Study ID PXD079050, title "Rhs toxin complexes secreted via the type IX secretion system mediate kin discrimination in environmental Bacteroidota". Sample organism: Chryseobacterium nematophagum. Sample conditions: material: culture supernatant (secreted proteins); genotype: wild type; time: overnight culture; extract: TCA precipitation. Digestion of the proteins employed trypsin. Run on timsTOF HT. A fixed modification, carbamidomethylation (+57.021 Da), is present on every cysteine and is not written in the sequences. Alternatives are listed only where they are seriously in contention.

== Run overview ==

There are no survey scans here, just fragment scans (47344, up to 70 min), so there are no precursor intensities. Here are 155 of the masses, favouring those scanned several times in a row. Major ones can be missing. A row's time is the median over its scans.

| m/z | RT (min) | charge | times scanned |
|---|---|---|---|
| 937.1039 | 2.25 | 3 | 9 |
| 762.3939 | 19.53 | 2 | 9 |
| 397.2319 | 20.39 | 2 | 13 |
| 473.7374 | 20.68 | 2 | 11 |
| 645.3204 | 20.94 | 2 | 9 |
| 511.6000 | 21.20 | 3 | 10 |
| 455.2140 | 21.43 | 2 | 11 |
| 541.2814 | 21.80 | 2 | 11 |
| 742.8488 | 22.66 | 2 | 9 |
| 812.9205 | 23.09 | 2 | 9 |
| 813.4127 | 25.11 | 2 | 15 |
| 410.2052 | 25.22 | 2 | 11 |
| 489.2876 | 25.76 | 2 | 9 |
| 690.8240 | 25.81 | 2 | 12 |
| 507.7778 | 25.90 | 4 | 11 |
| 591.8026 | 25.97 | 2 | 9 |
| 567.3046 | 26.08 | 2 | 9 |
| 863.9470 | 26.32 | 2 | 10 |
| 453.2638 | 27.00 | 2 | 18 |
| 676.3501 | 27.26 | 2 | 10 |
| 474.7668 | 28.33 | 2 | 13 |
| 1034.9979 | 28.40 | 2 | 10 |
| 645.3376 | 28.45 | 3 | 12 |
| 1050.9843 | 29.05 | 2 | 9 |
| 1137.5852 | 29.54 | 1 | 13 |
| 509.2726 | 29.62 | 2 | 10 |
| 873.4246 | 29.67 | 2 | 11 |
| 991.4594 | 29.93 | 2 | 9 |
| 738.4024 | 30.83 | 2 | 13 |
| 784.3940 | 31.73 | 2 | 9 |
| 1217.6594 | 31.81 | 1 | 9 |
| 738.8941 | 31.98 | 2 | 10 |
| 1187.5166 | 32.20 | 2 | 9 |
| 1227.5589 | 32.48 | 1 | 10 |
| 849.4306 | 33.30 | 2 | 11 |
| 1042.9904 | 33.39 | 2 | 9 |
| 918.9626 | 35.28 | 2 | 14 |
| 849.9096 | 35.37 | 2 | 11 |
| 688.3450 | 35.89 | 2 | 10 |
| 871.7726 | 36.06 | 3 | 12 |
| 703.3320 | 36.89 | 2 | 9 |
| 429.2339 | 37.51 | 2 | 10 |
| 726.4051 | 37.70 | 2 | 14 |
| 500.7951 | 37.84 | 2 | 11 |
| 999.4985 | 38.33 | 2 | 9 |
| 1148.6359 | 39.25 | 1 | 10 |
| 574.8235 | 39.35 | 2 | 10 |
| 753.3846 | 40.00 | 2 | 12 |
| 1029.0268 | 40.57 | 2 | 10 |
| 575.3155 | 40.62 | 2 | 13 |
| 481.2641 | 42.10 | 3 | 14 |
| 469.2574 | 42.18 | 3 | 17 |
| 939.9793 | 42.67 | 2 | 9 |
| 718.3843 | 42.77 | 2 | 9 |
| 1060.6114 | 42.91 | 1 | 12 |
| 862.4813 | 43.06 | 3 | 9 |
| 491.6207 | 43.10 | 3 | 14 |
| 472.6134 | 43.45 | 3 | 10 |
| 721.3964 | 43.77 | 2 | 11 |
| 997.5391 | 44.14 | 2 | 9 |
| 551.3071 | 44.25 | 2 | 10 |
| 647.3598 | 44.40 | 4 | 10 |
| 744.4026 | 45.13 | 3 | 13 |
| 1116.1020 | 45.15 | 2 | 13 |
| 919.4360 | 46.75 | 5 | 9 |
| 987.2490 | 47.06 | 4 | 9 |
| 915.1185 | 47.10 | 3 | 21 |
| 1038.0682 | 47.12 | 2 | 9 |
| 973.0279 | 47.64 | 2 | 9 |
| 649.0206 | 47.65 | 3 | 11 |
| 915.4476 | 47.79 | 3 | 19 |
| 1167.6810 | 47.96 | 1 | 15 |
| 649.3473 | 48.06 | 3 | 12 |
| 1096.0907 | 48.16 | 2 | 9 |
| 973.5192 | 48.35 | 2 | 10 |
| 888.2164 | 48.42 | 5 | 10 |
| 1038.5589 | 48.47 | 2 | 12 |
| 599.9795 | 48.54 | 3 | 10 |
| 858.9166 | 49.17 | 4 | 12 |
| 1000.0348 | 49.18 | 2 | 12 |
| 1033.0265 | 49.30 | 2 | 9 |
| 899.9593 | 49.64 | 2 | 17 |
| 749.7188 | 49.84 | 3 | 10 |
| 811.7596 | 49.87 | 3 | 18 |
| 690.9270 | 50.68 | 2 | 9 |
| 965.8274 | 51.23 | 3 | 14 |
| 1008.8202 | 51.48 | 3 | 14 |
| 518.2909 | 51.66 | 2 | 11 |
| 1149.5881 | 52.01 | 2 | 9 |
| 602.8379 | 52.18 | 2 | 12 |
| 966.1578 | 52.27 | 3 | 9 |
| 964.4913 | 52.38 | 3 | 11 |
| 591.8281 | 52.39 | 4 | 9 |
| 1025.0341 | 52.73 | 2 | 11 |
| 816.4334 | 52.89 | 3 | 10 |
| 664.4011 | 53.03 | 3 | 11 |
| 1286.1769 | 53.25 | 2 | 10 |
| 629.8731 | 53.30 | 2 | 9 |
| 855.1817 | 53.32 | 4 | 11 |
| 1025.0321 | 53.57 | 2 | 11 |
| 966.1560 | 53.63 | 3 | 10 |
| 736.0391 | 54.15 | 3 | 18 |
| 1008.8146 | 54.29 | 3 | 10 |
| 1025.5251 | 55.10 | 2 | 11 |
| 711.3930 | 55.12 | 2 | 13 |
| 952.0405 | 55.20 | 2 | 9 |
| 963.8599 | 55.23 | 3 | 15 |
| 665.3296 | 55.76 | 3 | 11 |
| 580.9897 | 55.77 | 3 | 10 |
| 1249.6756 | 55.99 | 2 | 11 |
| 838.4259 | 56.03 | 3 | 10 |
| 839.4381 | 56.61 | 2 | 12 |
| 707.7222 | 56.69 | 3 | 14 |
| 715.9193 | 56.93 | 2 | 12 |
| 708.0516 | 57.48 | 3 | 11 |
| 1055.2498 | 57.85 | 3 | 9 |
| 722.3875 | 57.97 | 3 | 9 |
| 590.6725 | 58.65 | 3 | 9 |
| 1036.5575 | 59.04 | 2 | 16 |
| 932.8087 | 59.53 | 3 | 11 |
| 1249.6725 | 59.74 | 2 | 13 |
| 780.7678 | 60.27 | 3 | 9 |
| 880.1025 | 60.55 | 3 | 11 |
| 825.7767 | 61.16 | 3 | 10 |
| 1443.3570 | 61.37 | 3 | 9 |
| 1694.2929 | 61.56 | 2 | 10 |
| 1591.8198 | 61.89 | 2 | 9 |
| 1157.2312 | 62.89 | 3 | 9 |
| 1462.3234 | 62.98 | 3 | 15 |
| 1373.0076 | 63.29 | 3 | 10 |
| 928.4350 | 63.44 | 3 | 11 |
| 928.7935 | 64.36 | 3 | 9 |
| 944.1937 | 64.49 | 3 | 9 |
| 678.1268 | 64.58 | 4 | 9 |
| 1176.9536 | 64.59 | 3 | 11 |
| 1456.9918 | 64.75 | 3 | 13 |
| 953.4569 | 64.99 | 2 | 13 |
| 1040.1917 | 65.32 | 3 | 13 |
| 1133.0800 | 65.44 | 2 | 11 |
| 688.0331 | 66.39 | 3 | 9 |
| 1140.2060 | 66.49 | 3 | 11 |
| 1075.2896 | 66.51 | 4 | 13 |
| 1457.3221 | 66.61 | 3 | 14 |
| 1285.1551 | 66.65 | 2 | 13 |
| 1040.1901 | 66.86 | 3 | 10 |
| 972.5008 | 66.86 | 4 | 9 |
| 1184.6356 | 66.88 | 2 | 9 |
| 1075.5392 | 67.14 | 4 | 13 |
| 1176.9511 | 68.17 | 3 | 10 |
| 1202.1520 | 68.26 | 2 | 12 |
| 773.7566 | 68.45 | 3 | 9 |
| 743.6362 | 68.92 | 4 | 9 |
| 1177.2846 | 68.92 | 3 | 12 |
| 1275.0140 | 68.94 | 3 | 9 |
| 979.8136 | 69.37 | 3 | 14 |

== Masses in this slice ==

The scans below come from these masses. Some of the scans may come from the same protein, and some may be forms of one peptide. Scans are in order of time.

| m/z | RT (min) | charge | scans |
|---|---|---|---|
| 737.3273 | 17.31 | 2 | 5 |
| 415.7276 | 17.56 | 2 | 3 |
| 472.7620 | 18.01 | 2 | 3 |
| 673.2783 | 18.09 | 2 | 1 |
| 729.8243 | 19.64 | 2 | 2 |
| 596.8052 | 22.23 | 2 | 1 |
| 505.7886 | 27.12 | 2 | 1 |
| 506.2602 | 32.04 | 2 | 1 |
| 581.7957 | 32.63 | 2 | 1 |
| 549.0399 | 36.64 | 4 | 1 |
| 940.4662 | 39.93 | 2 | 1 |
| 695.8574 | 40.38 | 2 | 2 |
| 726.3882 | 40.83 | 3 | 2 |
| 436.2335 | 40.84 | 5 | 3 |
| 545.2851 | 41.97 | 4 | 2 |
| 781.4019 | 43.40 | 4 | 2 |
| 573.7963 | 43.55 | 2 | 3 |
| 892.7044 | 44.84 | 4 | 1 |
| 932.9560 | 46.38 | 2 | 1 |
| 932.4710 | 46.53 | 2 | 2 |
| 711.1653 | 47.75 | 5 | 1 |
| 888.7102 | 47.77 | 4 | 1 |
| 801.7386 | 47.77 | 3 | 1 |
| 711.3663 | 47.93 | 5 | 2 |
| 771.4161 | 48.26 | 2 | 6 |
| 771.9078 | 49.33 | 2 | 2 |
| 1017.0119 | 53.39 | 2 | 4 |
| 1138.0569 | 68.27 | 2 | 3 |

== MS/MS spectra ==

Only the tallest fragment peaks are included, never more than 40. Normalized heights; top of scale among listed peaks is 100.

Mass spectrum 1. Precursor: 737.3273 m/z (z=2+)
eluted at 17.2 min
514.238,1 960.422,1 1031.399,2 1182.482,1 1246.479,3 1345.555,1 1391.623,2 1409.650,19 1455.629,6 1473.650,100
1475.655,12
Matched peaks: y4 at 514.238 | y9 at 1031.399 | y11 at 1246.479 | y12 at 1345.555 | b9 at 960.422 | y11-CH4SO at 1182.482 | parent at 1473.650
Suggested sequence: KVNTGCNADM(ox)GYK (very likely, 90%)
From: Peptidase M12A domain-containing protein (D1632_10425, A0A3M7LB54)

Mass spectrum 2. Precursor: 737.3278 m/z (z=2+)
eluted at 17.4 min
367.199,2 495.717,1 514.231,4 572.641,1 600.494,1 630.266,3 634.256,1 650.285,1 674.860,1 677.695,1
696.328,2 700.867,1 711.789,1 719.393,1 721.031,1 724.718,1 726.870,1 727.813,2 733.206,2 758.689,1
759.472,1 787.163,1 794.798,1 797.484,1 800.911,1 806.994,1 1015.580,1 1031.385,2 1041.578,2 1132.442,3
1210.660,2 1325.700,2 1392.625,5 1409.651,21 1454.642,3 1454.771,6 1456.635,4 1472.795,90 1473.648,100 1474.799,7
Matched peaks: y3 at 367.199 | y4 at 514.231 | y9 at 1031.385 | y10 at 1132.442 | parent at 1473.648
Suggested sequence: KVNTGCNADM(ox)GYK (very likely, 90%)
From: Peptidase M12A domain-containing protein (D1632_10425, A0A3M7LB54)

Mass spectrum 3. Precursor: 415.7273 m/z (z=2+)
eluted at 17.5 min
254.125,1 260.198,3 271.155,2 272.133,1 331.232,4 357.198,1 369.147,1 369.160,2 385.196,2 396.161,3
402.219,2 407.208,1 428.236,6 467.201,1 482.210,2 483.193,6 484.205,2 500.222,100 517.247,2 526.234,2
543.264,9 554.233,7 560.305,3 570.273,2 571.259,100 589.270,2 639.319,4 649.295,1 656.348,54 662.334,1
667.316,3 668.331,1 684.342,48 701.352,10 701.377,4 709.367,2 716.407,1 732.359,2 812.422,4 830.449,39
Matched peaks: y2 at 260.198 | y3 at 331.232 | y5 at 560.305 | y6 at 716.407 | b2 at 271.155 | b3 at 385.196 | b4 at 500.222 | b5 at 571.259 | b6 at 684.342 | b2-NH3 at 254.125 | b4-H2O at 482.210 | b4-NH3 at 483.193 | b5-NH3 at 554.233 | b6-NH3 at 667.316 | a3 at 357.198 | a5 at 543.264 | a6 at 656.348 | parent at 830.449
Suggested sequence: NRNDALK (near certain, 99%)
From: Peptidase M12A domain-containing protein (D1632_10425, A0A3M7LB54)

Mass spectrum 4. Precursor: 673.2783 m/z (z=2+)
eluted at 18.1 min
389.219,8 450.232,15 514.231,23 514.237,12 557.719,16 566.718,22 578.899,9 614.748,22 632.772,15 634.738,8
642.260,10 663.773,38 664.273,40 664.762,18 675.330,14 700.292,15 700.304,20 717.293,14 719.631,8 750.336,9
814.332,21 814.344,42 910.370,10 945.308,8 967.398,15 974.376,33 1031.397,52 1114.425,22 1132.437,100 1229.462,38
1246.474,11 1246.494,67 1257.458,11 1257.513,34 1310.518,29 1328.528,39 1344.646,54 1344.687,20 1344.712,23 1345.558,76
Against scan 1, the neutral mass is about 128.10 Da lighter. Recurring here: scan 1's y4, y9 and y11.
Matched peaks: y4 at 514.231 | y6 at 700.292 | y7 at 814.344 | y8 at 974.376 | y9 at 1031.397 | y10 at 1132.437 | y10^2 at 566.718 | y11 at 1246.474 | b7 at 717.293 | y4-CH4SO at 450.232 | y7-CH4SO at 750.336 | y8-CH4SO at 910.370 | y10-H2O at 1114.425 | y10-H2O^2 at 557.719 | y11-NH3 at 1229.462 | y11-H2O^2 at 614.748 | parent-H2O^2 at 664.273 | parent-NH3^2 at 664.762
Suggested sequence: VNTGCNADM(ox)GYK (near certain, 99%)
From: Peptidase M12A domain-containing protein (D1632_10425, A0A3M7LB54)

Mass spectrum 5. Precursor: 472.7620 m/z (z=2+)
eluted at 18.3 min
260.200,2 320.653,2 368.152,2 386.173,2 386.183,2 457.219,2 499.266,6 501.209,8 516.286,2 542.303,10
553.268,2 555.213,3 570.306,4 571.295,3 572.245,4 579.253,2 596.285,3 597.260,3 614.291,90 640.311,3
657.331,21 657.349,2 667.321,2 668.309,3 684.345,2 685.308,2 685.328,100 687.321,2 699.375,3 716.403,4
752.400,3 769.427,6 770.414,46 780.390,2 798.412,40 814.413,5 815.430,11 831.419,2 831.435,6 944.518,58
Compared with scan 3, the neutral mass is about 114.07 Da heavier. Recurring here: scan 3's y2 and y6. Moved by the same mass: that scan's b3 to 499.266 (b4 here), b4 to 614.291 (b5 here), b5 to 685.328 (b6 here), b6 to 798.412 (b7 here).
Matched peaks: y2 at 260.200 | y6 at 716.403 | y7 at 831.435 | b4 at 499.266 | b5 at 614.291 | b6 at 685.328 | b7 at 798.412 | y6-NH3 at 699.375 | y7-NH3 at 814.413 | b5-H2O at 596.285 | b5-NH3 at 597.260 | b6-H2O at 667.321 | b6-NH3 at 668.309 | a6 at 657.331 | a7 at 770.414 | parent at 944.518 | int N(deam)RN at 386.183 | int RNDA at 457.219 | int N(deam)RND at 501.209
Suggested sequence: LN(deam)RNDALK (very likely, 90%) or LNRN(deam)DALK (long shot, 5%)
From: Peptidase M12A domain-containing protein (D1632_10425, A0A3M7LB54)

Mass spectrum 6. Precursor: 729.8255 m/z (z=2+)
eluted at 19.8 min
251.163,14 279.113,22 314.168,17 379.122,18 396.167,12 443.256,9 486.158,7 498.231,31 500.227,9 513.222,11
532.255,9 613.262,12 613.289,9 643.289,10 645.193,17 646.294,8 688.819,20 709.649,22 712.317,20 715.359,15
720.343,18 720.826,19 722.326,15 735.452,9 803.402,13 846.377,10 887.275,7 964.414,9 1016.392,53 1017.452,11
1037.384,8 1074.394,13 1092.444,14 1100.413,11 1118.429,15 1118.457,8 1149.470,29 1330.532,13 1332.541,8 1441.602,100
Matched peaks: y4 at 498.231 | y5 at 613.262 | y9 at 1016.392 | y12 at 1330.532 | b4 at 443.256 | b8 at 846.377 | b10 at 1092.444 | b11 at 1149.470 | y10-NH3 at 1100.413 | b6-NH3 at 643.289 | parent-H2O^2 at 720.826
Suggested sequence: KVNTGCN(deam)ADMGYK (very likely, 85%)
From: Peptidase M12A domain-containing protein (D1632_10425, A0A3M7LB54)

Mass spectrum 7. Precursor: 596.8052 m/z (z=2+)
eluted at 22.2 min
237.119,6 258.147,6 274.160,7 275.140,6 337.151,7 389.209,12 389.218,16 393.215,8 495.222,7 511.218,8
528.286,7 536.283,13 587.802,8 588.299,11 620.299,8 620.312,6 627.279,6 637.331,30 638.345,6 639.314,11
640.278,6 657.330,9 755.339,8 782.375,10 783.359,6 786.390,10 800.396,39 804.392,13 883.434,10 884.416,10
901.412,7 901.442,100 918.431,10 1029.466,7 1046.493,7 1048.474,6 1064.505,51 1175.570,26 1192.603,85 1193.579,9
Matched peaks: y3 at 389.218 | y4 at 536.283 | y5 at 637.331 | y6 at 800.396 | y7 at 901.442 | y8 at 1064.505 | b3 at 393.215 | b5 at 657.330 | b6 at 804.392 | b7 at 918.431 | b8 at 1046.493 | y2-NH3 at 258.147 | y5-NH3 at 620.299 | y6-H2O at 782.375 | y6-NH3 at 783.359 | y7-H2O at 883.434 | y7-NH3 at 884.416 | b2-NH3 at 275.140 | b5-H2O at 639.314 | b6-H2O at 786.390 | b7-NH3 at 901.412 | b8-NH3 at 1029.466 | parent-H2O^2 at 587.802 | parent at 1192.603 | parent-H2O^2+i at 588.299
Suggested sequence: KYTYTFNQK (near certain, 99%)
From: Peptidase M12A domain-containing protein (D1632_10425, A0A3M7LB54)

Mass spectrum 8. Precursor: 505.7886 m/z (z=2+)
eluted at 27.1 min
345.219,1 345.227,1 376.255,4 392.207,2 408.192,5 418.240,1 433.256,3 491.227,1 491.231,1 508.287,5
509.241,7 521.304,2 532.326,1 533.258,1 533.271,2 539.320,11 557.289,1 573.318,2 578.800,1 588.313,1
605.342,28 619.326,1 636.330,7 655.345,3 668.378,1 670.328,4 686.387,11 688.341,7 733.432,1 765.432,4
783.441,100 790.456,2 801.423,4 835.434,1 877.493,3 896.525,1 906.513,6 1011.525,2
Matched peaks: y3 at 376.255 | y4 at 539.320 | y5 at 686.387 | y6 at 783.441 | y7 at 896.525 | y4-H2O at 521.304 | y5-H2O at 668.378 | y6-H2O at 765.432 | int PFY at 408.192 | int PFYT at 509.241
Suggested sequence: NLPFYTKK (near certain, 99%)
From: Peptidase M12A domain-containing protein (D1632_10425, A0A3M7LB54)

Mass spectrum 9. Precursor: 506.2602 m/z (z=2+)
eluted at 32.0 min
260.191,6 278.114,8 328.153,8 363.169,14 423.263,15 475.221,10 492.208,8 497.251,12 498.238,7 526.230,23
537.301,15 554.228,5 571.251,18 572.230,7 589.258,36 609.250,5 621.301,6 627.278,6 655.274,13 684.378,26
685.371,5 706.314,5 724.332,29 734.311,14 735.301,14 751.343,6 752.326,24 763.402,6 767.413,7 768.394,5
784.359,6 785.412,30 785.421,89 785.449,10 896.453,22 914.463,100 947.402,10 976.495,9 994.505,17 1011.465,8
Matched peaks: y3 at 423.263 | y4 at 537.301 | y5 at 684.378 | y6 at 785.421 | y7 at 914.463 | b3 at 328.153 | b4 at 475.221 | b5 at 589.258 | b6 at 752.326 | y6-H2O at 767.413 | y6-NH3 at 768.394 | y7-H2O at 896.453 | b5-H2O at 571.251 | b5-NH3 at 572.230 | b6-H2O at 734.311 | b6-NH3 at 735.301 | a6 at 724.332 | parent-H2O^2 at 497.251 | int NY at 278.114 | int TFN at 363.169 | int ETFN at 492.208 | int TFNY at 526.230
Suggested sequence: PETFNYIK (near certain, 99%)
From: Peptidase M12A domain-containing protein (D1632_10425, A0A3M7LB54)

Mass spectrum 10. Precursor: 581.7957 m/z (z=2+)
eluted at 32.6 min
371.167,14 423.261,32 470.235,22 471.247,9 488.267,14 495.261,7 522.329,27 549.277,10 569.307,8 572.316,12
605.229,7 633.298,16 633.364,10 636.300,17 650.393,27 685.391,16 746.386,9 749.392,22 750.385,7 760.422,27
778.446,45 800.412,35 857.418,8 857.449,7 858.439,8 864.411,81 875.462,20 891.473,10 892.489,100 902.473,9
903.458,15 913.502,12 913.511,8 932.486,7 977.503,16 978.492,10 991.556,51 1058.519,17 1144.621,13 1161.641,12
Matched peaks: y5 at 636.300 | y6 at 749.392 | y7 at 864.411 | y8 at 977.503 | y4-H2O at 471.247 | y6-CH4SO at 685.391 | y7-CH4SO at 800.412 | y8-CH4SO at 913.502
Suggested sequence: NAIDLM(ox)NDLK (very likely, 90%)
From: Peptidase M12A domain-containing protein (D1632_10425, A0A3M7LB54)

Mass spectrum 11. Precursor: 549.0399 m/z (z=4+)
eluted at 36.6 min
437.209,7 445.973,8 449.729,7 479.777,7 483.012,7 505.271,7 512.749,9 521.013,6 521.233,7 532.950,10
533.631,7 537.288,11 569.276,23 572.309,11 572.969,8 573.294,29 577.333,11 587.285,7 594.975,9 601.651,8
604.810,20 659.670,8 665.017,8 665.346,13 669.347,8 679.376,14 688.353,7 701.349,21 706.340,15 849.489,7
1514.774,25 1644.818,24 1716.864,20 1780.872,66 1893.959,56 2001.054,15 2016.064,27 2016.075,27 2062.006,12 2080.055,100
Matched peaks: y4 at 569.276 | y5 at 706.340 | y12^2 at 701.349 | y13 at 1514.774 | y15 at 1780.872 | y16 at 1893.959 | y17^3 at 665.017 | y18 at 2080.055 | b6 at 679.376 | b8 at 849.489 | y12-CH4SO^2 at 669.347 | y15-CH4SO at 1716.864 | y18-CH4SO at 2016.064 | y17^3+i at 665.346
Suggested sequence: ISVIHEIGHALGM(ox)IHEHQR (near certain, 99%)
From: Peptidase M12A domain-containing protein (D1632_10425, A0A3M7LB54)

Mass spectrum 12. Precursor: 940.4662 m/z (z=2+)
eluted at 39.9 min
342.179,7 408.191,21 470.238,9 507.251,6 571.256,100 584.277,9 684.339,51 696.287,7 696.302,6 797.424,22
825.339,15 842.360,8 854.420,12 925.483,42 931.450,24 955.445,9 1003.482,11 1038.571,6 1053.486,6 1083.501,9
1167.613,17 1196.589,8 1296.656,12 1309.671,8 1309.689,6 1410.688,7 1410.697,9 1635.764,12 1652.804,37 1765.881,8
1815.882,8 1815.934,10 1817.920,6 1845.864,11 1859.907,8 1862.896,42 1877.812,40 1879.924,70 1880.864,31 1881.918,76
Matched peaks: y3 at 408.191 | y4 at 571.256 | y5 at 684.339 | y6 at 797.424 | y7 at 925.483 | y8 at 1038.571 | y9 at 1167.613 | y10 at 1296.656 | y11 at 1410.697 | y13 at 1652.804 | y14 at 1765.881 | b3 at 342.179 | b4 at 470.238 | b5 at 584.277 | b7 at 842.360 | b8 at 955.445 | b9 at 1083.501 | b10 at 1196.589 | b11 at 1309.671 | y13-NH3 at 1635.764 | b6-NH3 at 696.302 | b7-NH3 at 825.339 | parent-H2O^2 at 931.450 | parent at 1879.924
Suggested sequence: NLNQNEEIQLIYNM(ox)K (near certain, 99%)
From: Peptidase M12A domain-containing protein (D1632_10425, A0A3M7LB54)

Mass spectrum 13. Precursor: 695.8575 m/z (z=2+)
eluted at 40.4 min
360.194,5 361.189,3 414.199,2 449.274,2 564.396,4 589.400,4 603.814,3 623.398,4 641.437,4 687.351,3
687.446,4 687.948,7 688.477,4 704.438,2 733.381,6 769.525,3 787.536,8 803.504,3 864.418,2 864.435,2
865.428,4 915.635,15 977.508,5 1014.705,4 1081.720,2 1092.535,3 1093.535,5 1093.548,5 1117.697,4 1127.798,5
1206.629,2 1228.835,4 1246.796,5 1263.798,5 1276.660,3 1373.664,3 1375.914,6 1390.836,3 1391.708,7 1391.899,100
Relative to scan 10, this peptide measures about 228.12 Da heavier. Moved by the same mass: that scan's y5 to 864.418 (y7 here), y6 to 977.508 (y8 here), y7 to 1092.535 (y9 here).
Matched peaks: y6 at 733.381 | y7 at 864.418 | y8 at 977.508 | y9 at 1092.535 | y11 at 1276.660 | b4 at 414.199 | parent-NH3^2 at 687.351
Suggested sequence: NAIDLMN(deam)DLKSR (toss-up, 60%)
From: Peptidase M12A domain-containing protein (D1632_10425, A0A3M7LB54), if the peptide is right

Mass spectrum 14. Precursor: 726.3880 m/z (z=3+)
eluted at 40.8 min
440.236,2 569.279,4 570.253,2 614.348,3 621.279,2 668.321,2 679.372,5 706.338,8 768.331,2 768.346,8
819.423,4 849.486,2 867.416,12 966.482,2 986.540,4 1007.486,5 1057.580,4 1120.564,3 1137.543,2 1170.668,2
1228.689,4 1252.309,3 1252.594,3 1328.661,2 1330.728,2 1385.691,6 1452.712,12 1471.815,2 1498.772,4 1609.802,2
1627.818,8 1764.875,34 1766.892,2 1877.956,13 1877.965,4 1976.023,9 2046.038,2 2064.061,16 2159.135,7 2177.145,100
Against scan 11, this peptide measures about 15.99 Da lighter. The peaks in common include that scan's b6, b8, y4 and y5. Shifted by that mass: that scan's y13 to 1498.772, y15 to 1764.875, y16 to 1877.956, y18 to 2064.061.
Matched peaks: y3 at 440.236 | y4 at 569.279 | y5 at 706.338 | y6 at 819.423 | y8 at 1007.486 | y9 at 1120.564 | y11 at 1328.661 | y12 at 1385.691 | y13 at 1498.772 | y14 at 1627.818 | y15 at 1764.875 | y16 at 1877.956 | y18 at 2064.061 | b6 at 679.372 | b8 at 849.486 | b9 at 986.540 | b10 at 1057.580 | b11 at 1170.668 | b12^2 at 614.348 | b14 at 1471.815 | y14-H2O at 1609.802 | y18-H2O at 2046.038 | parent at 2177.145
Suggested sequence: ISVIHEIGHALGMIHEHQR (near certain, 99%)
From: Peptidase M12A domain-containing protein (D1632_10425, A0A3M7LB54)
Looks chimeric with: ASSAGNVVFNNSMR, 2+, precursor 727.35. Ions: y5 at 621.279 | y6 at 768.346 | y7 at 867.416 | y8 at 966.482 | y10 at 1137.543

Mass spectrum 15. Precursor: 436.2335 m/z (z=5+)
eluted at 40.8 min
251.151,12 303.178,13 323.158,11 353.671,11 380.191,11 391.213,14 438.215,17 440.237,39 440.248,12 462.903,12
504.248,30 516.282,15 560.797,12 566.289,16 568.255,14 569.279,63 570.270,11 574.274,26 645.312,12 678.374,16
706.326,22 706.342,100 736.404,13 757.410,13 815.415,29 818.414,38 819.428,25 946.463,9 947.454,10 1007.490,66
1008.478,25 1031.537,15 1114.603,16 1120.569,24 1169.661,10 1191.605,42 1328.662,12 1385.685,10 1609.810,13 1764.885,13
Same neutral mass as scan 14, at another charge and at about the same time. The peaks in common include that scan's y4, y5, y6, y8, y9, y11, y12 and y15.
Matched peaks: y2 at 303.178 | y3 at 440.237 | y4 at 569.279 | y5 at 706.342 | y5^2 at 353.671 | y6 at 819.428 | y8 at 1007.490 | y8^2 at 504.248 | y9 at 1120.569 | y9^2 at 560.797 | y10 at 1191.605 | y11 at 1328.662 | y12 at 1385.685 | y15 at 1764.885 | b14^2 at 736.404 | y14-H2O at 1609.810 | int IH at 251.151 | int IHE at 380.191
Suggested sequence: ISVIHEIGHALGMIHEHQR (near certain, 99%)
From: Peptidase M12A domain-containing protein (D1632_10425, A0A3M7LB54)

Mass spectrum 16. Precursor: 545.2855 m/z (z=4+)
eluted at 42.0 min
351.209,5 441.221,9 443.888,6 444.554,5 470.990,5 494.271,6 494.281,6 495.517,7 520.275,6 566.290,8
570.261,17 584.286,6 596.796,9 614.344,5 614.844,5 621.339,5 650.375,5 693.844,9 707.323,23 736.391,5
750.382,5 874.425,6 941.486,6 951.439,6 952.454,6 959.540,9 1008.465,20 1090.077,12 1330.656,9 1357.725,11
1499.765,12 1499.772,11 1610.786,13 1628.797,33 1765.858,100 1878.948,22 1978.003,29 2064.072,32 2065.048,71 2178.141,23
Compared with scan 14, this peptide measures about 0.97 Da heavier. Shared peaks include scan 14's b12^2. Shifted by that mass: scan 14's y4 to 570.261, y5 to 707.323, y8 to 1008.465, y13 to 1499.765, y14 to 1628.797.
Matched peaks: y3 at 441.221 | y4 at 570.261 | y5 at 707.323 | y7 at 951.439 | y8 at 1008.465 | y10^2 at 596.796 | y11^3 at 443.888 | y12^2 at 693.844 | y13 at 1499.765 | y13^2 at 750.382 | y14 at 1628.797 | y15 at 1765.858 | y16 at 1878.948 | y17 at 1978.003 | y18 at 2065.048 | b12^2 at 614.344 | y14-H2O at 1610.786 | y15-H2O^2 at 874.425 | b12^2+i at 614.844
Suggested sequence: ISVIHEIGHALGMIHEHQ(deam)R (very likely, 95%)
From: Peptidase M12A domain-containing protein (D1632_10425, A0A3M7LB54)

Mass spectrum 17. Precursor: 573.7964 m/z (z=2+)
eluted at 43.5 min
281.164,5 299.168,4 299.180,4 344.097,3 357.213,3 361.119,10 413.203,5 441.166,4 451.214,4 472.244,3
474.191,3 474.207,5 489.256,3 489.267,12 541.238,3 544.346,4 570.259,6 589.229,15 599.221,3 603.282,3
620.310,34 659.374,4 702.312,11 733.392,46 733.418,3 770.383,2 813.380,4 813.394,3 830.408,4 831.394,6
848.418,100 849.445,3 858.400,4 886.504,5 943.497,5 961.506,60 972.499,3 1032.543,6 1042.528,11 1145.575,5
Relative to scan 10, this peptide measures about 16.00 Da lighter. Moved by the same mass: scan 10's y5 to 620.310, y6 to 733.392, y7 to 848.418, y8 to 961.506.
Matched peaks: y4 at 489.267 | y5 at 620.310 | y6 at 733.392 | y7 at 848.418 | y8 at 961.506 | y9 at 1032.543 | b3 at 299.168 | y3-H2O at 357.213 | y4-NH3 at 472.244 | y5-NH3 at 603.282 | y7-H2O at 830.408 | y7-NH3 at 831.394 | y8-H2O at 943.497 | b3-H2O at 281.164 | int MND at 361.119
Suggested sequence: NAIDLMNDLK (near certain, 99%)
From: Peptidase M12A domain-containing protein (D1632_10425, A0A3M7LB54)

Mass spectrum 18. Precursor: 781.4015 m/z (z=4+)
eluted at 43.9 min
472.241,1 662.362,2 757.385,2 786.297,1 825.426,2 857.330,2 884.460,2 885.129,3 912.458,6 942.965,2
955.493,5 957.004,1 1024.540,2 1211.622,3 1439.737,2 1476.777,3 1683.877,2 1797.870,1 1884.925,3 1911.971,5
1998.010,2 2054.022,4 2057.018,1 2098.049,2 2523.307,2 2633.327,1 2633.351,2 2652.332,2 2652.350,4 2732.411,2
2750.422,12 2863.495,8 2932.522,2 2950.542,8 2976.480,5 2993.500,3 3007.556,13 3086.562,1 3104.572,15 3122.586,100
Matched peaks: y5 at 662.362 | y6 at 825.426 | y7 at 912.458 | y9 at 1211.622 | y11 at 1439.737 | y14 at 1797.870 | y15 at 1884.925 | y15^2 at 942.965 | y16 at 1998.010 | y22^3 at 884.460 | y23 at 2750.422 | y24 at 2863.495 | y25 at 2950.542 | y26 at 3007.556 | b5 at 472.241 | b7 at 757.385 | b9 at 955.493 | b18 at 1911.971 | b19 at 2098.049 | b26 at 2976.480 | y22-H2O at 2633.327 | y23-H2O at 2732.411 | y25-H2O at 2932.522 | parent at 3122.586
Suggested sequence: DGSLVERPTIGLSDKDIDWLSYHYSKK (near certain, 99%)
From: Peptidase M12A domain-containing protein (D1632_10425, A0A3M7LB54)

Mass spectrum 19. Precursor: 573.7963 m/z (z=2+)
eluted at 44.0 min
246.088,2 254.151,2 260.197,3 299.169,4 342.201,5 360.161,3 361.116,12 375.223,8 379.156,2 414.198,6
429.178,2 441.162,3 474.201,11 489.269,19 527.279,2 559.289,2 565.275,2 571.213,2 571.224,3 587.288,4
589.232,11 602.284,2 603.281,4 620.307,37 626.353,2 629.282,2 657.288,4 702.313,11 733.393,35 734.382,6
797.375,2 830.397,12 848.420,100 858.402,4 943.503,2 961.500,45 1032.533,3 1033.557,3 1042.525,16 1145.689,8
The same precursor as scan 17 and at about the same time. Shared peaks include that scan's b3, y4, y5, y6, y7, y8 and y9.
Matched peaks: y2 at 260.197 | y3 at 375.223 | y4 at 489.269 | y5 at 620.307 | y6 at 733.393 | y7 at 848.420 | y8 at 961.500 | y9 at 1032.533 | b3 at 299.169 | b4 at 414.198 | b5 at 527.279 | y5-NH3 at 603.281 | y7-H2O at 830.397 | y8-H2O at 943.503 | parent-NH3^2 at 565.275 | int MN at 246.088 | int IDL at 342.201 | int DLM at 360.161 | int MND at 361.116 | int DLMN at 474.201
Suggested sequence: NAIDLMNDLK (near certain, 99%)
From: Peptidase M12A domain-containing protein (D1632_10425, A0A3M7LB54)

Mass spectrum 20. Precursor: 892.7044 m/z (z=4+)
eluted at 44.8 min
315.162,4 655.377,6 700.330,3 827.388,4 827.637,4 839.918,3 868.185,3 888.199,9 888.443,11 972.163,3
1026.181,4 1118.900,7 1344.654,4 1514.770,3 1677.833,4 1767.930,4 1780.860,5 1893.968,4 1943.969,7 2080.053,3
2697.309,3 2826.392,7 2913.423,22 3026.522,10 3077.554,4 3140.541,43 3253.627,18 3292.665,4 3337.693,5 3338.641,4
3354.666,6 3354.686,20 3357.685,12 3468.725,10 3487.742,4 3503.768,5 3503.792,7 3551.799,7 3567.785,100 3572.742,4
Compared with scan 11, this peptide measures about 1374.66 Da heavier. The peaks in common include scan 11's y13, y15, y16 and y18.
Matched peaks: y11 at 1344.654 | y13 at 1514.770 | y15 at 1780.860 | y16 at 1893.968 | y18 at 2080.053 | y23 at 2697.309 | y24 at 2826.392 | y25 at 2913.423 | y26 at 3026.522 | y27 at 3140.541 | y28 at 3253.627 | y29 at 3354.666 | y29^2 at 1677.833 | y29^3 at 1118.900 | y30 at 3468.725 | b3 at 315.162 | b6 at 655.377 | y29-NH3 at 3337.693 | parent-H2O^4 at 888.199 | parent-NH3^4 at 888.443 | parent at 3567.785
Suggested sequence: VNTINLSETCDKISVIHEIGHALGM(ox)IHEHQR (very likely, 90%)
From: Peptidase M12A domain-containing protein (D1632_10425, A0A3M7LB54)

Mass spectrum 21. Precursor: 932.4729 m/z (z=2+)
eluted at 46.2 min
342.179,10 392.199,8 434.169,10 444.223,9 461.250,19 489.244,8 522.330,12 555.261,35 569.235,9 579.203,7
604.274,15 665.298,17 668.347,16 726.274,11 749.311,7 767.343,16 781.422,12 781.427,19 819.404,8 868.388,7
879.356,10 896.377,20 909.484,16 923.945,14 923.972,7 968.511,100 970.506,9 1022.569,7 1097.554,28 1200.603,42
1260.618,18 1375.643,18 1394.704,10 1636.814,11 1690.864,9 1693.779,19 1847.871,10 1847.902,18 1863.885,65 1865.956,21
Relative to scan 12, the neutral mass is about 15.99 Da lighter. The peaks in common include that scan's b3. Moved by the same mass: scan 12's y3 to 392.199, y4 to 555.261, y5 to 668.347, y6 to 781.427, y7 to 909.484.
Matched peaks: y3 at 392.199 | y4 at 555.261 | y5 at 668.347 | y6 at 781.427 | y7 at 909.484 | y8 at 1022.569 | y11 at 1394.704 | y13 at 1636.814 | b3 at 342.179 | parent-NH3^2 at 923.945
Suggested sequence: NLNQNEEIQLIYNMK (near certain, 99%)
From: Peptidase M12A domain-containing protein (D1632_10425, A0A3M7LB54)

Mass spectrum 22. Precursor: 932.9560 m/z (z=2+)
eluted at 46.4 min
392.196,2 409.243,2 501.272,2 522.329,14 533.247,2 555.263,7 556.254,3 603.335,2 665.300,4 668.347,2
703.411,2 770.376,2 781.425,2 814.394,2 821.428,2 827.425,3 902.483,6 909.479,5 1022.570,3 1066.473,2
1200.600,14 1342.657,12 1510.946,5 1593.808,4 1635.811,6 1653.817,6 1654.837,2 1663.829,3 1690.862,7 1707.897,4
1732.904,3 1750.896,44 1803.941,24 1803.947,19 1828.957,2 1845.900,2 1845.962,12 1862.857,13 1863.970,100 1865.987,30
Matched peaks: y3 at 392.196 | y4 at 555.263 | y5 at 668.347 | y6 at 781.425 | y7 at 909.479 | y8 at 1022.570 | y14 at 1750.896 | b9-H2O at 1066.473
Suggested sequence: NLNQ(deam)NEEIQLIYNMK (long shot, 30%) or NLN(deam)QNEEIQLIYNMK (long shot, 30%) or NLNQN(deam)EEIQLIYNMK (long shot, 20%) or N(deam)LNQNEEIQLIYNMK (long shot, 15%)
From: Peptidase M12A domain-containing protein (D1632_10425, A0A3M7LB54)

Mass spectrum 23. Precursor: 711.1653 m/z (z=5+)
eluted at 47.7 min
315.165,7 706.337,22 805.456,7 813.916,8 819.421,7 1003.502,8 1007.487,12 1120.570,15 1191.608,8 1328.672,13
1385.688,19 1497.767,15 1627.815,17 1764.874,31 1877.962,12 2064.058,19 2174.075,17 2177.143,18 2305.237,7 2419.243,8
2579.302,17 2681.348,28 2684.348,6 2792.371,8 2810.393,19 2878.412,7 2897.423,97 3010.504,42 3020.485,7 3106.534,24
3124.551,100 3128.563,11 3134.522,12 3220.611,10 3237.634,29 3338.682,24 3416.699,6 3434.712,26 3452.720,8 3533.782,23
Relative to scan 20, this peptide measures about 16.00 Da lighter. The peaks in common include scan 20's b3. Moved by the same mass: that scan's y11 to 1328.672, y15 to 1764.874, y16 to 1877.962, y18 to 2064.058, y23 to 2681.348.
Matched peaks: y5 at 706.337 | y6 at 819.421 | y8 at 1007.487 | y9 at 1120.570 | y10 at 1191.608 | y11 at 1328.672 | y12 at 1385.688 | y14 at 1627.815 | y15 at 1764.874 | y16 at 1877.962 | y18 at 2064.058 | y19 at 2177.143 | y20 at 2305.237 | y23 at 2681.348 | y24 at 2810.393 | y25 at 2897.423 | y26 at 3010.504 | y27 at 3124.551 | y28 at 3237.634 | y29 at 3338.682 | y30 at 3452.720 | b3 at 315.165 | y24-H2O at 2792.371 | y27-H2O at 3106.534 | y28-NH3 at 3220.611 | y30-H2O at 3434.712
Suggested sequence: VNTINLSETCDKISVIHEIGHALGMIHEHQR (near certain, 99%)
From: Peptidase M12A domain-containing protein (D1632_10425, A0A3M7LB54)

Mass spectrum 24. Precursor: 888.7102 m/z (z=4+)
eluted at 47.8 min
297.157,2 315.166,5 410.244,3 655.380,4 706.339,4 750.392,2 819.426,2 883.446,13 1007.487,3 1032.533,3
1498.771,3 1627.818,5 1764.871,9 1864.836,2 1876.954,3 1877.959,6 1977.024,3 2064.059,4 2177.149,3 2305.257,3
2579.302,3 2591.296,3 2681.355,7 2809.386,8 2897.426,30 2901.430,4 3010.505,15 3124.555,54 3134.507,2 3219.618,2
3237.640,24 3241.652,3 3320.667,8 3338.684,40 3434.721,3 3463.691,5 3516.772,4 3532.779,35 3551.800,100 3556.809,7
The same neutral mass as scan 23, at another charge and at about the same time. The peaks in common include scan 23's y19, y20, y23, y25, y26, y27, y28 and y29.
Matched peaks: y5 at 706.339 | y6 at 819.426 | y8 at 1007.487 | y13 at 1498.771 | y14 at 1627.818 | y15 at 1764.871 | y16 at 1877.959 | y17 at 1977.024 | y18 at 2064.059 | y18^2 at 1032.533 | y19 at 2177.149 | y20 at 2305.257 | y23 at 2681.355 | y25 at 2897.426 | y26 at 3010.505 | y27 at 3124.555 | y28 at 3237.640 | y29 at 3338.684 | b3 at 315.166 | b6 at 655.380 | y28-H2O at 3219.618 | y29-H2O at 3320.667 | y30-H2O at 3434.721 | b3-H2O at 297.157 | b4-H2O at 410.244 | parent at 3551.800
Suggested sequence: VNTINLSETCDKISVIHEIGHALGMIHEHQR (near certain, 99%)
From: Peptidase M12A domain-containing protein (D1632_10425, A0A3M7LB54)

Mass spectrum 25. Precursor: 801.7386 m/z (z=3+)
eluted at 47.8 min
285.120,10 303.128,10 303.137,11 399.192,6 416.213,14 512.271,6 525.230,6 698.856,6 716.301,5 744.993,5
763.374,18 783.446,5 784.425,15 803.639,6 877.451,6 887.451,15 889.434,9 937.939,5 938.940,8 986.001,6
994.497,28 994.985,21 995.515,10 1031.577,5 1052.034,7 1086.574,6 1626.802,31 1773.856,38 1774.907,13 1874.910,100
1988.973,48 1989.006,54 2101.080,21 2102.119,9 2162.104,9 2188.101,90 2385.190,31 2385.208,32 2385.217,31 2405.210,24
Matched peaks: y12^2 at 698.856 | y13^2 at 763.374 | y14 at 1626.802 | y15 at 1773.856 | y16 at 1874.910 | y16^2 at 937.939 | y17^2 at 994.497 | y18 at 2101.080 | y19 at 2188.101 | b3 at 303.128 | b4 at 416.213 | y17-NH3^2 at 986.001 | b3-H2O at 285.120 | b4-NH3 at 399.192 | b5-NH3 at 512.271
Suggested sequence: TNSIITFTETAGNNNDIFFRK (very likely, 90%)
From: Peptidase M12A domain-containing protein (D1632_10425, A0A3M7LB54)

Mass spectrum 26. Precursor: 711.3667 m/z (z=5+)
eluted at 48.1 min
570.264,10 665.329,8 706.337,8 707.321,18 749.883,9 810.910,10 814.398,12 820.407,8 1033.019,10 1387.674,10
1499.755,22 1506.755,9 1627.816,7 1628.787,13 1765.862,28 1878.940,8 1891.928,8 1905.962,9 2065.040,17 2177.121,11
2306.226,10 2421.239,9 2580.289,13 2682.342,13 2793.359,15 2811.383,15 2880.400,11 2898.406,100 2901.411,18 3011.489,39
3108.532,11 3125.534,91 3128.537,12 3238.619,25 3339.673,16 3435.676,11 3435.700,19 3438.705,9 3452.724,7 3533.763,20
Against scan 24, this peptide measures about 0.99 Da heavier. Moved by the same mass: scan 24's y5 to 707.321, y6 to 820.407, y13 to 1499.755, y14 to 1628.787, y15 to 1765.862.
Matched peaks: y4 at 570.264 | y5 at 707.321 | y6 at 820.407 | y11^2 at 665.329 | y13 at 1499.755 | y14 at 1628.787 | y15 at 1765.862 | y16 at 1878.940 | y18 at 2065.040 | y18^2 at 1033.019 | y20 at 2306.226 | y21 at 2421.239 | y23 at 2682.342 | y24 at 2811.383 | y25 at 2898.406 | y26 at 3011.489 | y27 at 3125.534 | y28 at 3238.619 | y29 at 3339.673 | y24-H2O at 2793.359 | y25-H2O at 2880.400 | y27-NH3 at 3108.532 | y30-H2O at 3435.700
Suggested sequence: VNTINLSETCDKISVIHEIGHALGMIHEHQ(deam)R (very likely, 95%)
From: Peptidase M12A domain-containing protein (D1632_10425, A0A3M7LB54)

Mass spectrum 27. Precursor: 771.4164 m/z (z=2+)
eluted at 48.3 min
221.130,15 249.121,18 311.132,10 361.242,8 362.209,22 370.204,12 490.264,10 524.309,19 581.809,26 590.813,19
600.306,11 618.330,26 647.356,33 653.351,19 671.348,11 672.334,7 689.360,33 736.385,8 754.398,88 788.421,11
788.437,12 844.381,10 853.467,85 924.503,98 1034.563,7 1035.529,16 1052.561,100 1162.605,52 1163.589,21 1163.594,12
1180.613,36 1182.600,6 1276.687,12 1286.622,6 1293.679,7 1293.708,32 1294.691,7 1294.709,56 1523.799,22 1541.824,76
Matched peaks: y3 at 361.242 | y4 at 524.309 | y5 at 653.351 | y6 at 754.398 | y7 at 853.467 | y8 at 924.503 | y9 at 1052.561 | y10 at 1180.613 | y10^2 at 590.813 | y11 at 1293.708 | y11^2 at 647.356 | b2 at 249.121 | b3 at 362.209 | b4 at 490.264 | b5 at 618.330 | b6 at 689.360 | b7 at 788.437 | y6-H2O at 736.385 | y9-H2O at 1034.563 | y9-NH3 at 1035.529 | y10-H2O at 1162.605 | y10-NH3 at 1163.594 | y10-H2O^2 at 581.809 | y11-NH3 at 1276.687 | b5-H2O at 600.306 | b6-H2O at 671.348 | b6-NH3 at 672.334 | b10-H2O at 1163.589 | a2 at 221.130 | parent at 1541.824
Suggested sequence: TFIQQAVTEYITK (near certain, 99%)
From: Peptidase M12A domain-containing protein (D1632_10425, A0A3M7LB54)

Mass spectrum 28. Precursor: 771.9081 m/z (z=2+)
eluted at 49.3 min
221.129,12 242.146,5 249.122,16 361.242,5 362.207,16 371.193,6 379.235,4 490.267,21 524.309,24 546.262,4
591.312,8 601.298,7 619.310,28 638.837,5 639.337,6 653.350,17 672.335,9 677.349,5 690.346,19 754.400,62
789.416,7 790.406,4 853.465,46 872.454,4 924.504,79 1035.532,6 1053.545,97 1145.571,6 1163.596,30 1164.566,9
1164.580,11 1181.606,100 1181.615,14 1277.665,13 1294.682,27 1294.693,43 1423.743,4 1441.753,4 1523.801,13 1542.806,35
Relative to scan 27, the neutral mass is about 0.98 Da heavier. The peaks in common include that scan's b3, b4, y3, y4, y5, y6, y7 and y8. Shifted by that mass: that scan's b5 to 619.310, b6 to 690.346, b7 to 789.416, y9 to 1053.545, y10 to 1181.606.
Matched peaks: y3 at 361.242 | y4 at 524.309 | y5 at 653.350 | y6 at 754.400 | y7 at 853.465 | y8 at 924.504 | y9 at 1053.545 | y10 at 1181.606 | y10^2 at 591.312 | y11 at 1294.693 | y12 at 1441.753 | b2 at 249.122 | b3 at 362.207 | b4 at 490.267 | b5 at 619.310 | b6 at 690.346 | b7 at 789.416 | y9-H2O at 1035.532 | y10-H2O at 1163.596 | y10-NH3 at 1164.580 | y11-H2O^2 at 638.837 | y11-NH3^2 at 639.337 | y12-H2O at 1423.743 | b5-H2O at 601.298 | b6-H2O at 672.335 | b8-H2O at 872.454 | b10-H2O at 1164.566 | a2 at 221.129 | parent at 1542.806 | int IQQ(deam) at 371.193
Suggested sequence: TFIQQ(deam)AVTEYITK (near certain, 99%)
From: Peptidase M12A domain-containing protein (D1632_10425, A0A3M7LB54)

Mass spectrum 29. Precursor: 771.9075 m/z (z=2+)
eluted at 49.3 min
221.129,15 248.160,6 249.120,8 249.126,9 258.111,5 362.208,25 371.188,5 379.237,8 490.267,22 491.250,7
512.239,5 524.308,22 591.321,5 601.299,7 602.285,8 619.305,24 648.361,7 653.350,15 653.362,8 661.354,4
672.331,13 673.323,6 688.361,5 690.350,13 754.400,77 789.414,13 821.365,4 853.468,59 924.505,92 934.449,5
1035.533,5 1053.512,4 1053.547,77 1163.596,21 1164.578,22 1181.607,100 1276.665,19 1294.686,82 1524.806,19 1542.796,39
The same precursor as scan 28 and at about the same time. Shared peaks include scan 28's y4, y5, y6, y7, y8, y9, y10 and y11.
Matched peaks: y2 at 248.160 | y4 at 524.308 | y5 at 653.350 | y6 at 754.400 | y7 at 853.468 | y8 at 924.505 | y9 at 1053.547 | y10 at 1181.607 | y11 at 1294.686 | b2 at 249.126 | b3 at 362.208 | b4 at 490.267 | b5 at 619.305 | b6 at 690.350 | b7 at 789.414 | y9-H2O at 1035.533 | y10-H2O at 1163.596 | b5-H2O at 601.299 | b5-NH3 at 602.285 | b6-H2O at 672.331 | b6-NH3 at 673.323 | a2 at 221.129 | int QQ(deam) at 258.111
Suggested sequence: TFIQQ(deam)AVTEYITK (very likely, 95%)
From: Peptidase M12A domain-containing protein (D1632_10425, A0A3M7LB54)

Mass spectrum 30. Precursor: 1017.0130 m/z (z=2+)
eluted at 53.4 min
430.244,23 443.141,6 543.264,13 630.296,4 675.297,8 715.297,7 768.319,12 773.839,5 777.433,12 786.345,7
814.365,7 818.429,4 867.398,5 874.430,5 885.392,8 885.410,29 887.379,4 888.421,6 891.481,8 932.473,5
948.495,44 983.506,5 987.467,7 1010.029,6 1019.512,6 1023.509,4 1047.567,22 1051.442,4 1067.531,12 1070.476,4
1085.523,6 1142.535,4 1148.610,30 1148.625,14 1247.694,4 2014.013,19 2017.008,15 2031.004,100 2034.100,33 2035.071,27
Matched peaks: y3 at 430.244 | y6 at 777.433 | y7 at 891.481 | y8 at 948.495 | y9 at 1047.567 | y10 at 1148.610 | y11 at 1247.694 | b5 at 543.264 | b7 at 786.345 | b8 at 885.410 | b10 at 1085.523 | b11 at 1142.535 | y7-NH3 at 874.430 | b7-H2O at 768.319 | b8-H2O at 867.398 | b10-H2O at 1067.531
Suggested sequence: AVADWDQVTVGNYAIWPK (very likely, 90%)
From: Peptidase M12A domain-containing protein (D1632_10425, A0A3M7LB54)

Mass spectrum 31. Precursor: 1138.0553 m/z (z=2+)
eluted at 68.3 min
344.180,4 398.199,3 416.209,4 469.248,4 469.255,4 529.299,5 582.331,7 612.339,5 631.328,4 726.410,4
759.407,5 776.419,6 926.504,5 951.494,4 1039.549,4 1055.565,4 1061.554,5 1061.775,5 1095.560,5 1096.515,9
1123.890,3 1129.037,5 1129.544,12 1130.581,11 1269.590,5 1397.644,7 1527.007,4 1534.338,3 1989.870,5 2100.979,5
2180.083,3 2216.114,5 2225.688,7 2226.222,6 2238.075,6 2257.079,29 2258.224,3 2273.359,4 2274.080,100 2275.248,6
Matched peaks: y3 at 469.255 | y4 at 582.331 | y9 at 1096.515 | y12 at 1397.644 | b4 at 416.209 | b5 at 529.299 | b19 at 2100.979 | b4-H2O at 398.199 | b6-H2O at 612.339 | b7-H2O at 759.407 | parent-H2O^2 at 1129.037 | parent-NH3^2 at 1129.544
Suggested sequence: TNSIITFTETAGNNNDIFFR (very likely, 90%)
From: Peptidase M12A domain-containing protein (D1632_10425, A0A3M7LB54)

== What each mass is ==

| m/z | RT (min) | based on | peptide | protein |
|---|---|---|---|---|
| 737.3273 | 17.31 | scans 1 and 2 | KVNTGCNADM(ox)GYK | Peptidase M12A domain-containing protein (A0A3M7LB54) |
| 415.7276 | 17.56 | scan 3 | NRNDALK | Peptidase M12A domain-containing protein (A0A3M7LB54) |
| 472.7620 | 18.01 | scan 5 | LN(deam)RNDALK (site uncertain) | Peptidase M12A domain-containing protein (A0A3M7LB54) |
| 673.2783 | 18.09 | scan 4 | VNTGCNADM(ox)GYK | Peptidase M12A domain-containing protein (A0A3M7LB54) |
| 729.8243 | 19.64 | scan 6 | KVNTGCN(deam)ADMGYK | Peptidase M12A domain-containing protein (A0A3M7LB54) |
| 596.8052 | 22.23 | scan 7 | KYTYTFNQK | Peptidase M12A domain-containing protein (A0A3M7LB54) |
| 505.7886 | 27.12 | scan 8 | NLPFYTKK | Peptidase M12A domain-containing protein (A0A3M7LB54) |
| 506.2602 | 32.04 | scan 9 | PETFNYIK | Peptidase M12A domain-containing protein (A0A3M7LB54) |
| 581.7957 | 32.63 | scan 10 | NAIDLM(ox)NDLK | Peptidase M12A domain-containing protein (A0A3M7LB54) |
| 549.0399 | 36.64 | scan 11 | ISVIHEIGHALGM(ox)IHEHQR | Peptidase M12A domain-containing protein (A0A3M7LB54) |
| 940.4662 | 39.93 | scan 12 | NLNQNEEIQLIYNM(ox)K | Peptidase M12A domain-containing protein (A0A3M7LB54) |
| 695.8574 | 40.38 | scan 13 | NAIDLMN(deam)DLKSR (uncertain) | Peptidase M12A domain-containing protein (A0A3M7LB54), if the peptide is right |
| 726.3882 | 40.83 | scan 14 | ISVIHEIGHALGMIHEHQR | Peptidase M12A domain-containing protein (A0A3M7LB54) |
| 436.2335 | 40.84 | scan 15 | ISVIHEIGHALGMIHEHQR | Peptidase M12A domain-containing protein (A0A3M7LB54) |
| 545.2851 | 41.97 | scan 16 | ISVIHEIGHALGMIHEHQ(deam)R | Peptidase M12A domain-containing protein (A0A3M7LB54) |
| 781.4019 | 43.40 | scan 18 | DGSLVERPTIGLSDKDIDWLSYHYSKK | Peptidase M12A domain-containing protein (A0A3M7LB54) |
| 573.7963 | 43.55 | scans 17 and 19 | NAIDLMNDLK | Peptidase M12A domain-containing protein (A0A3M7LB54) |
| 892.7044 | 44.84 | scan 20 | VNTINLSETCDKISVIHEIGHALGM(ox)IHEHQR | Peptidase M12A domain-containing protein (A0A3M7LB54) |
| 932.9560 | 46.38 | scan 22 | NLNQ(deam)NEEIQLIYNMK (site uncertain) | Peptidase M12A domain-containing protein (A0A3M7LB54) |
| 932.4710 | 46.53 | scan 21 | NLNQNEEIQLIYNMK | Peptidase M12A domain-containing protein (A0A3M7LB54) |
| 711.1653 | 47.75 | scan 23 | VNTINLSETCDKISVIHEIGHALGMIHEHQR | Peptidase M12A domain-containing protein (A0A3M7LB54) |
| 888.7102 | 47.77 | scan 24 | VNTINLSETCDKISVIHEIGHALGMIHEHQR | Peptidase M12A domain-containing protein (A0A3M7LB54) |
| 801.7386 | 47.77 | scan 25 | TNSIITFTETAGNNNDIFFRK | Peptidase M12A domain-containing protein (A0A3M7LB54) |
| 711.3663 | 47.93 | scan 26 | VNTINLSETCDKISVIHEIGHALGMIHEHQ(deam)R | Peptidase M12A domain-containing protein (A0A3M7LB54) |
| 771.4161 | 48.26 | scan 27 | TFIQQAVTEYITK | Peptidase M12A domain-containing protein (A0A3M7LB54) |
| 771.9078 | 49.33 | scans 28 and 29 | TFIQQ(deam)AVTEYITK | Peptidase M12A domain-containing protein (A0A3M7LB54) |
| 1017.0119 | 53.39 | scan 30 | AVADWDQVTVGNYAIWPK | Peptidase M12A domain-containing protein (A0A3M7LB54) |
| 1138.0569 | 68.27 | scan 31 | TNSIITFTETAGNNNDIFFR | Peptidase M12A domain-containing protein (A0A3M7LB54) |

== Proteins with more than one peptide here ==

- Scans 1, 2, 3, 4, 5, 6, 7, 8, 9, 10, 11, 12, 14, 15, 16, 17, 18, 19, 20, 21, 22, 23, 24, 25, 26, 27, 28, 29, 30 and 31: 16 peptides of Peptidase M12A domain-containing protein (D1632_10425, A0A3M7LB54). These scans cover residues 91-108, 125-170, 174-212, 215-222, 263-272, 275-309, 335-349 and 352-360 of its 610 residues. Scan 13 may belong here too.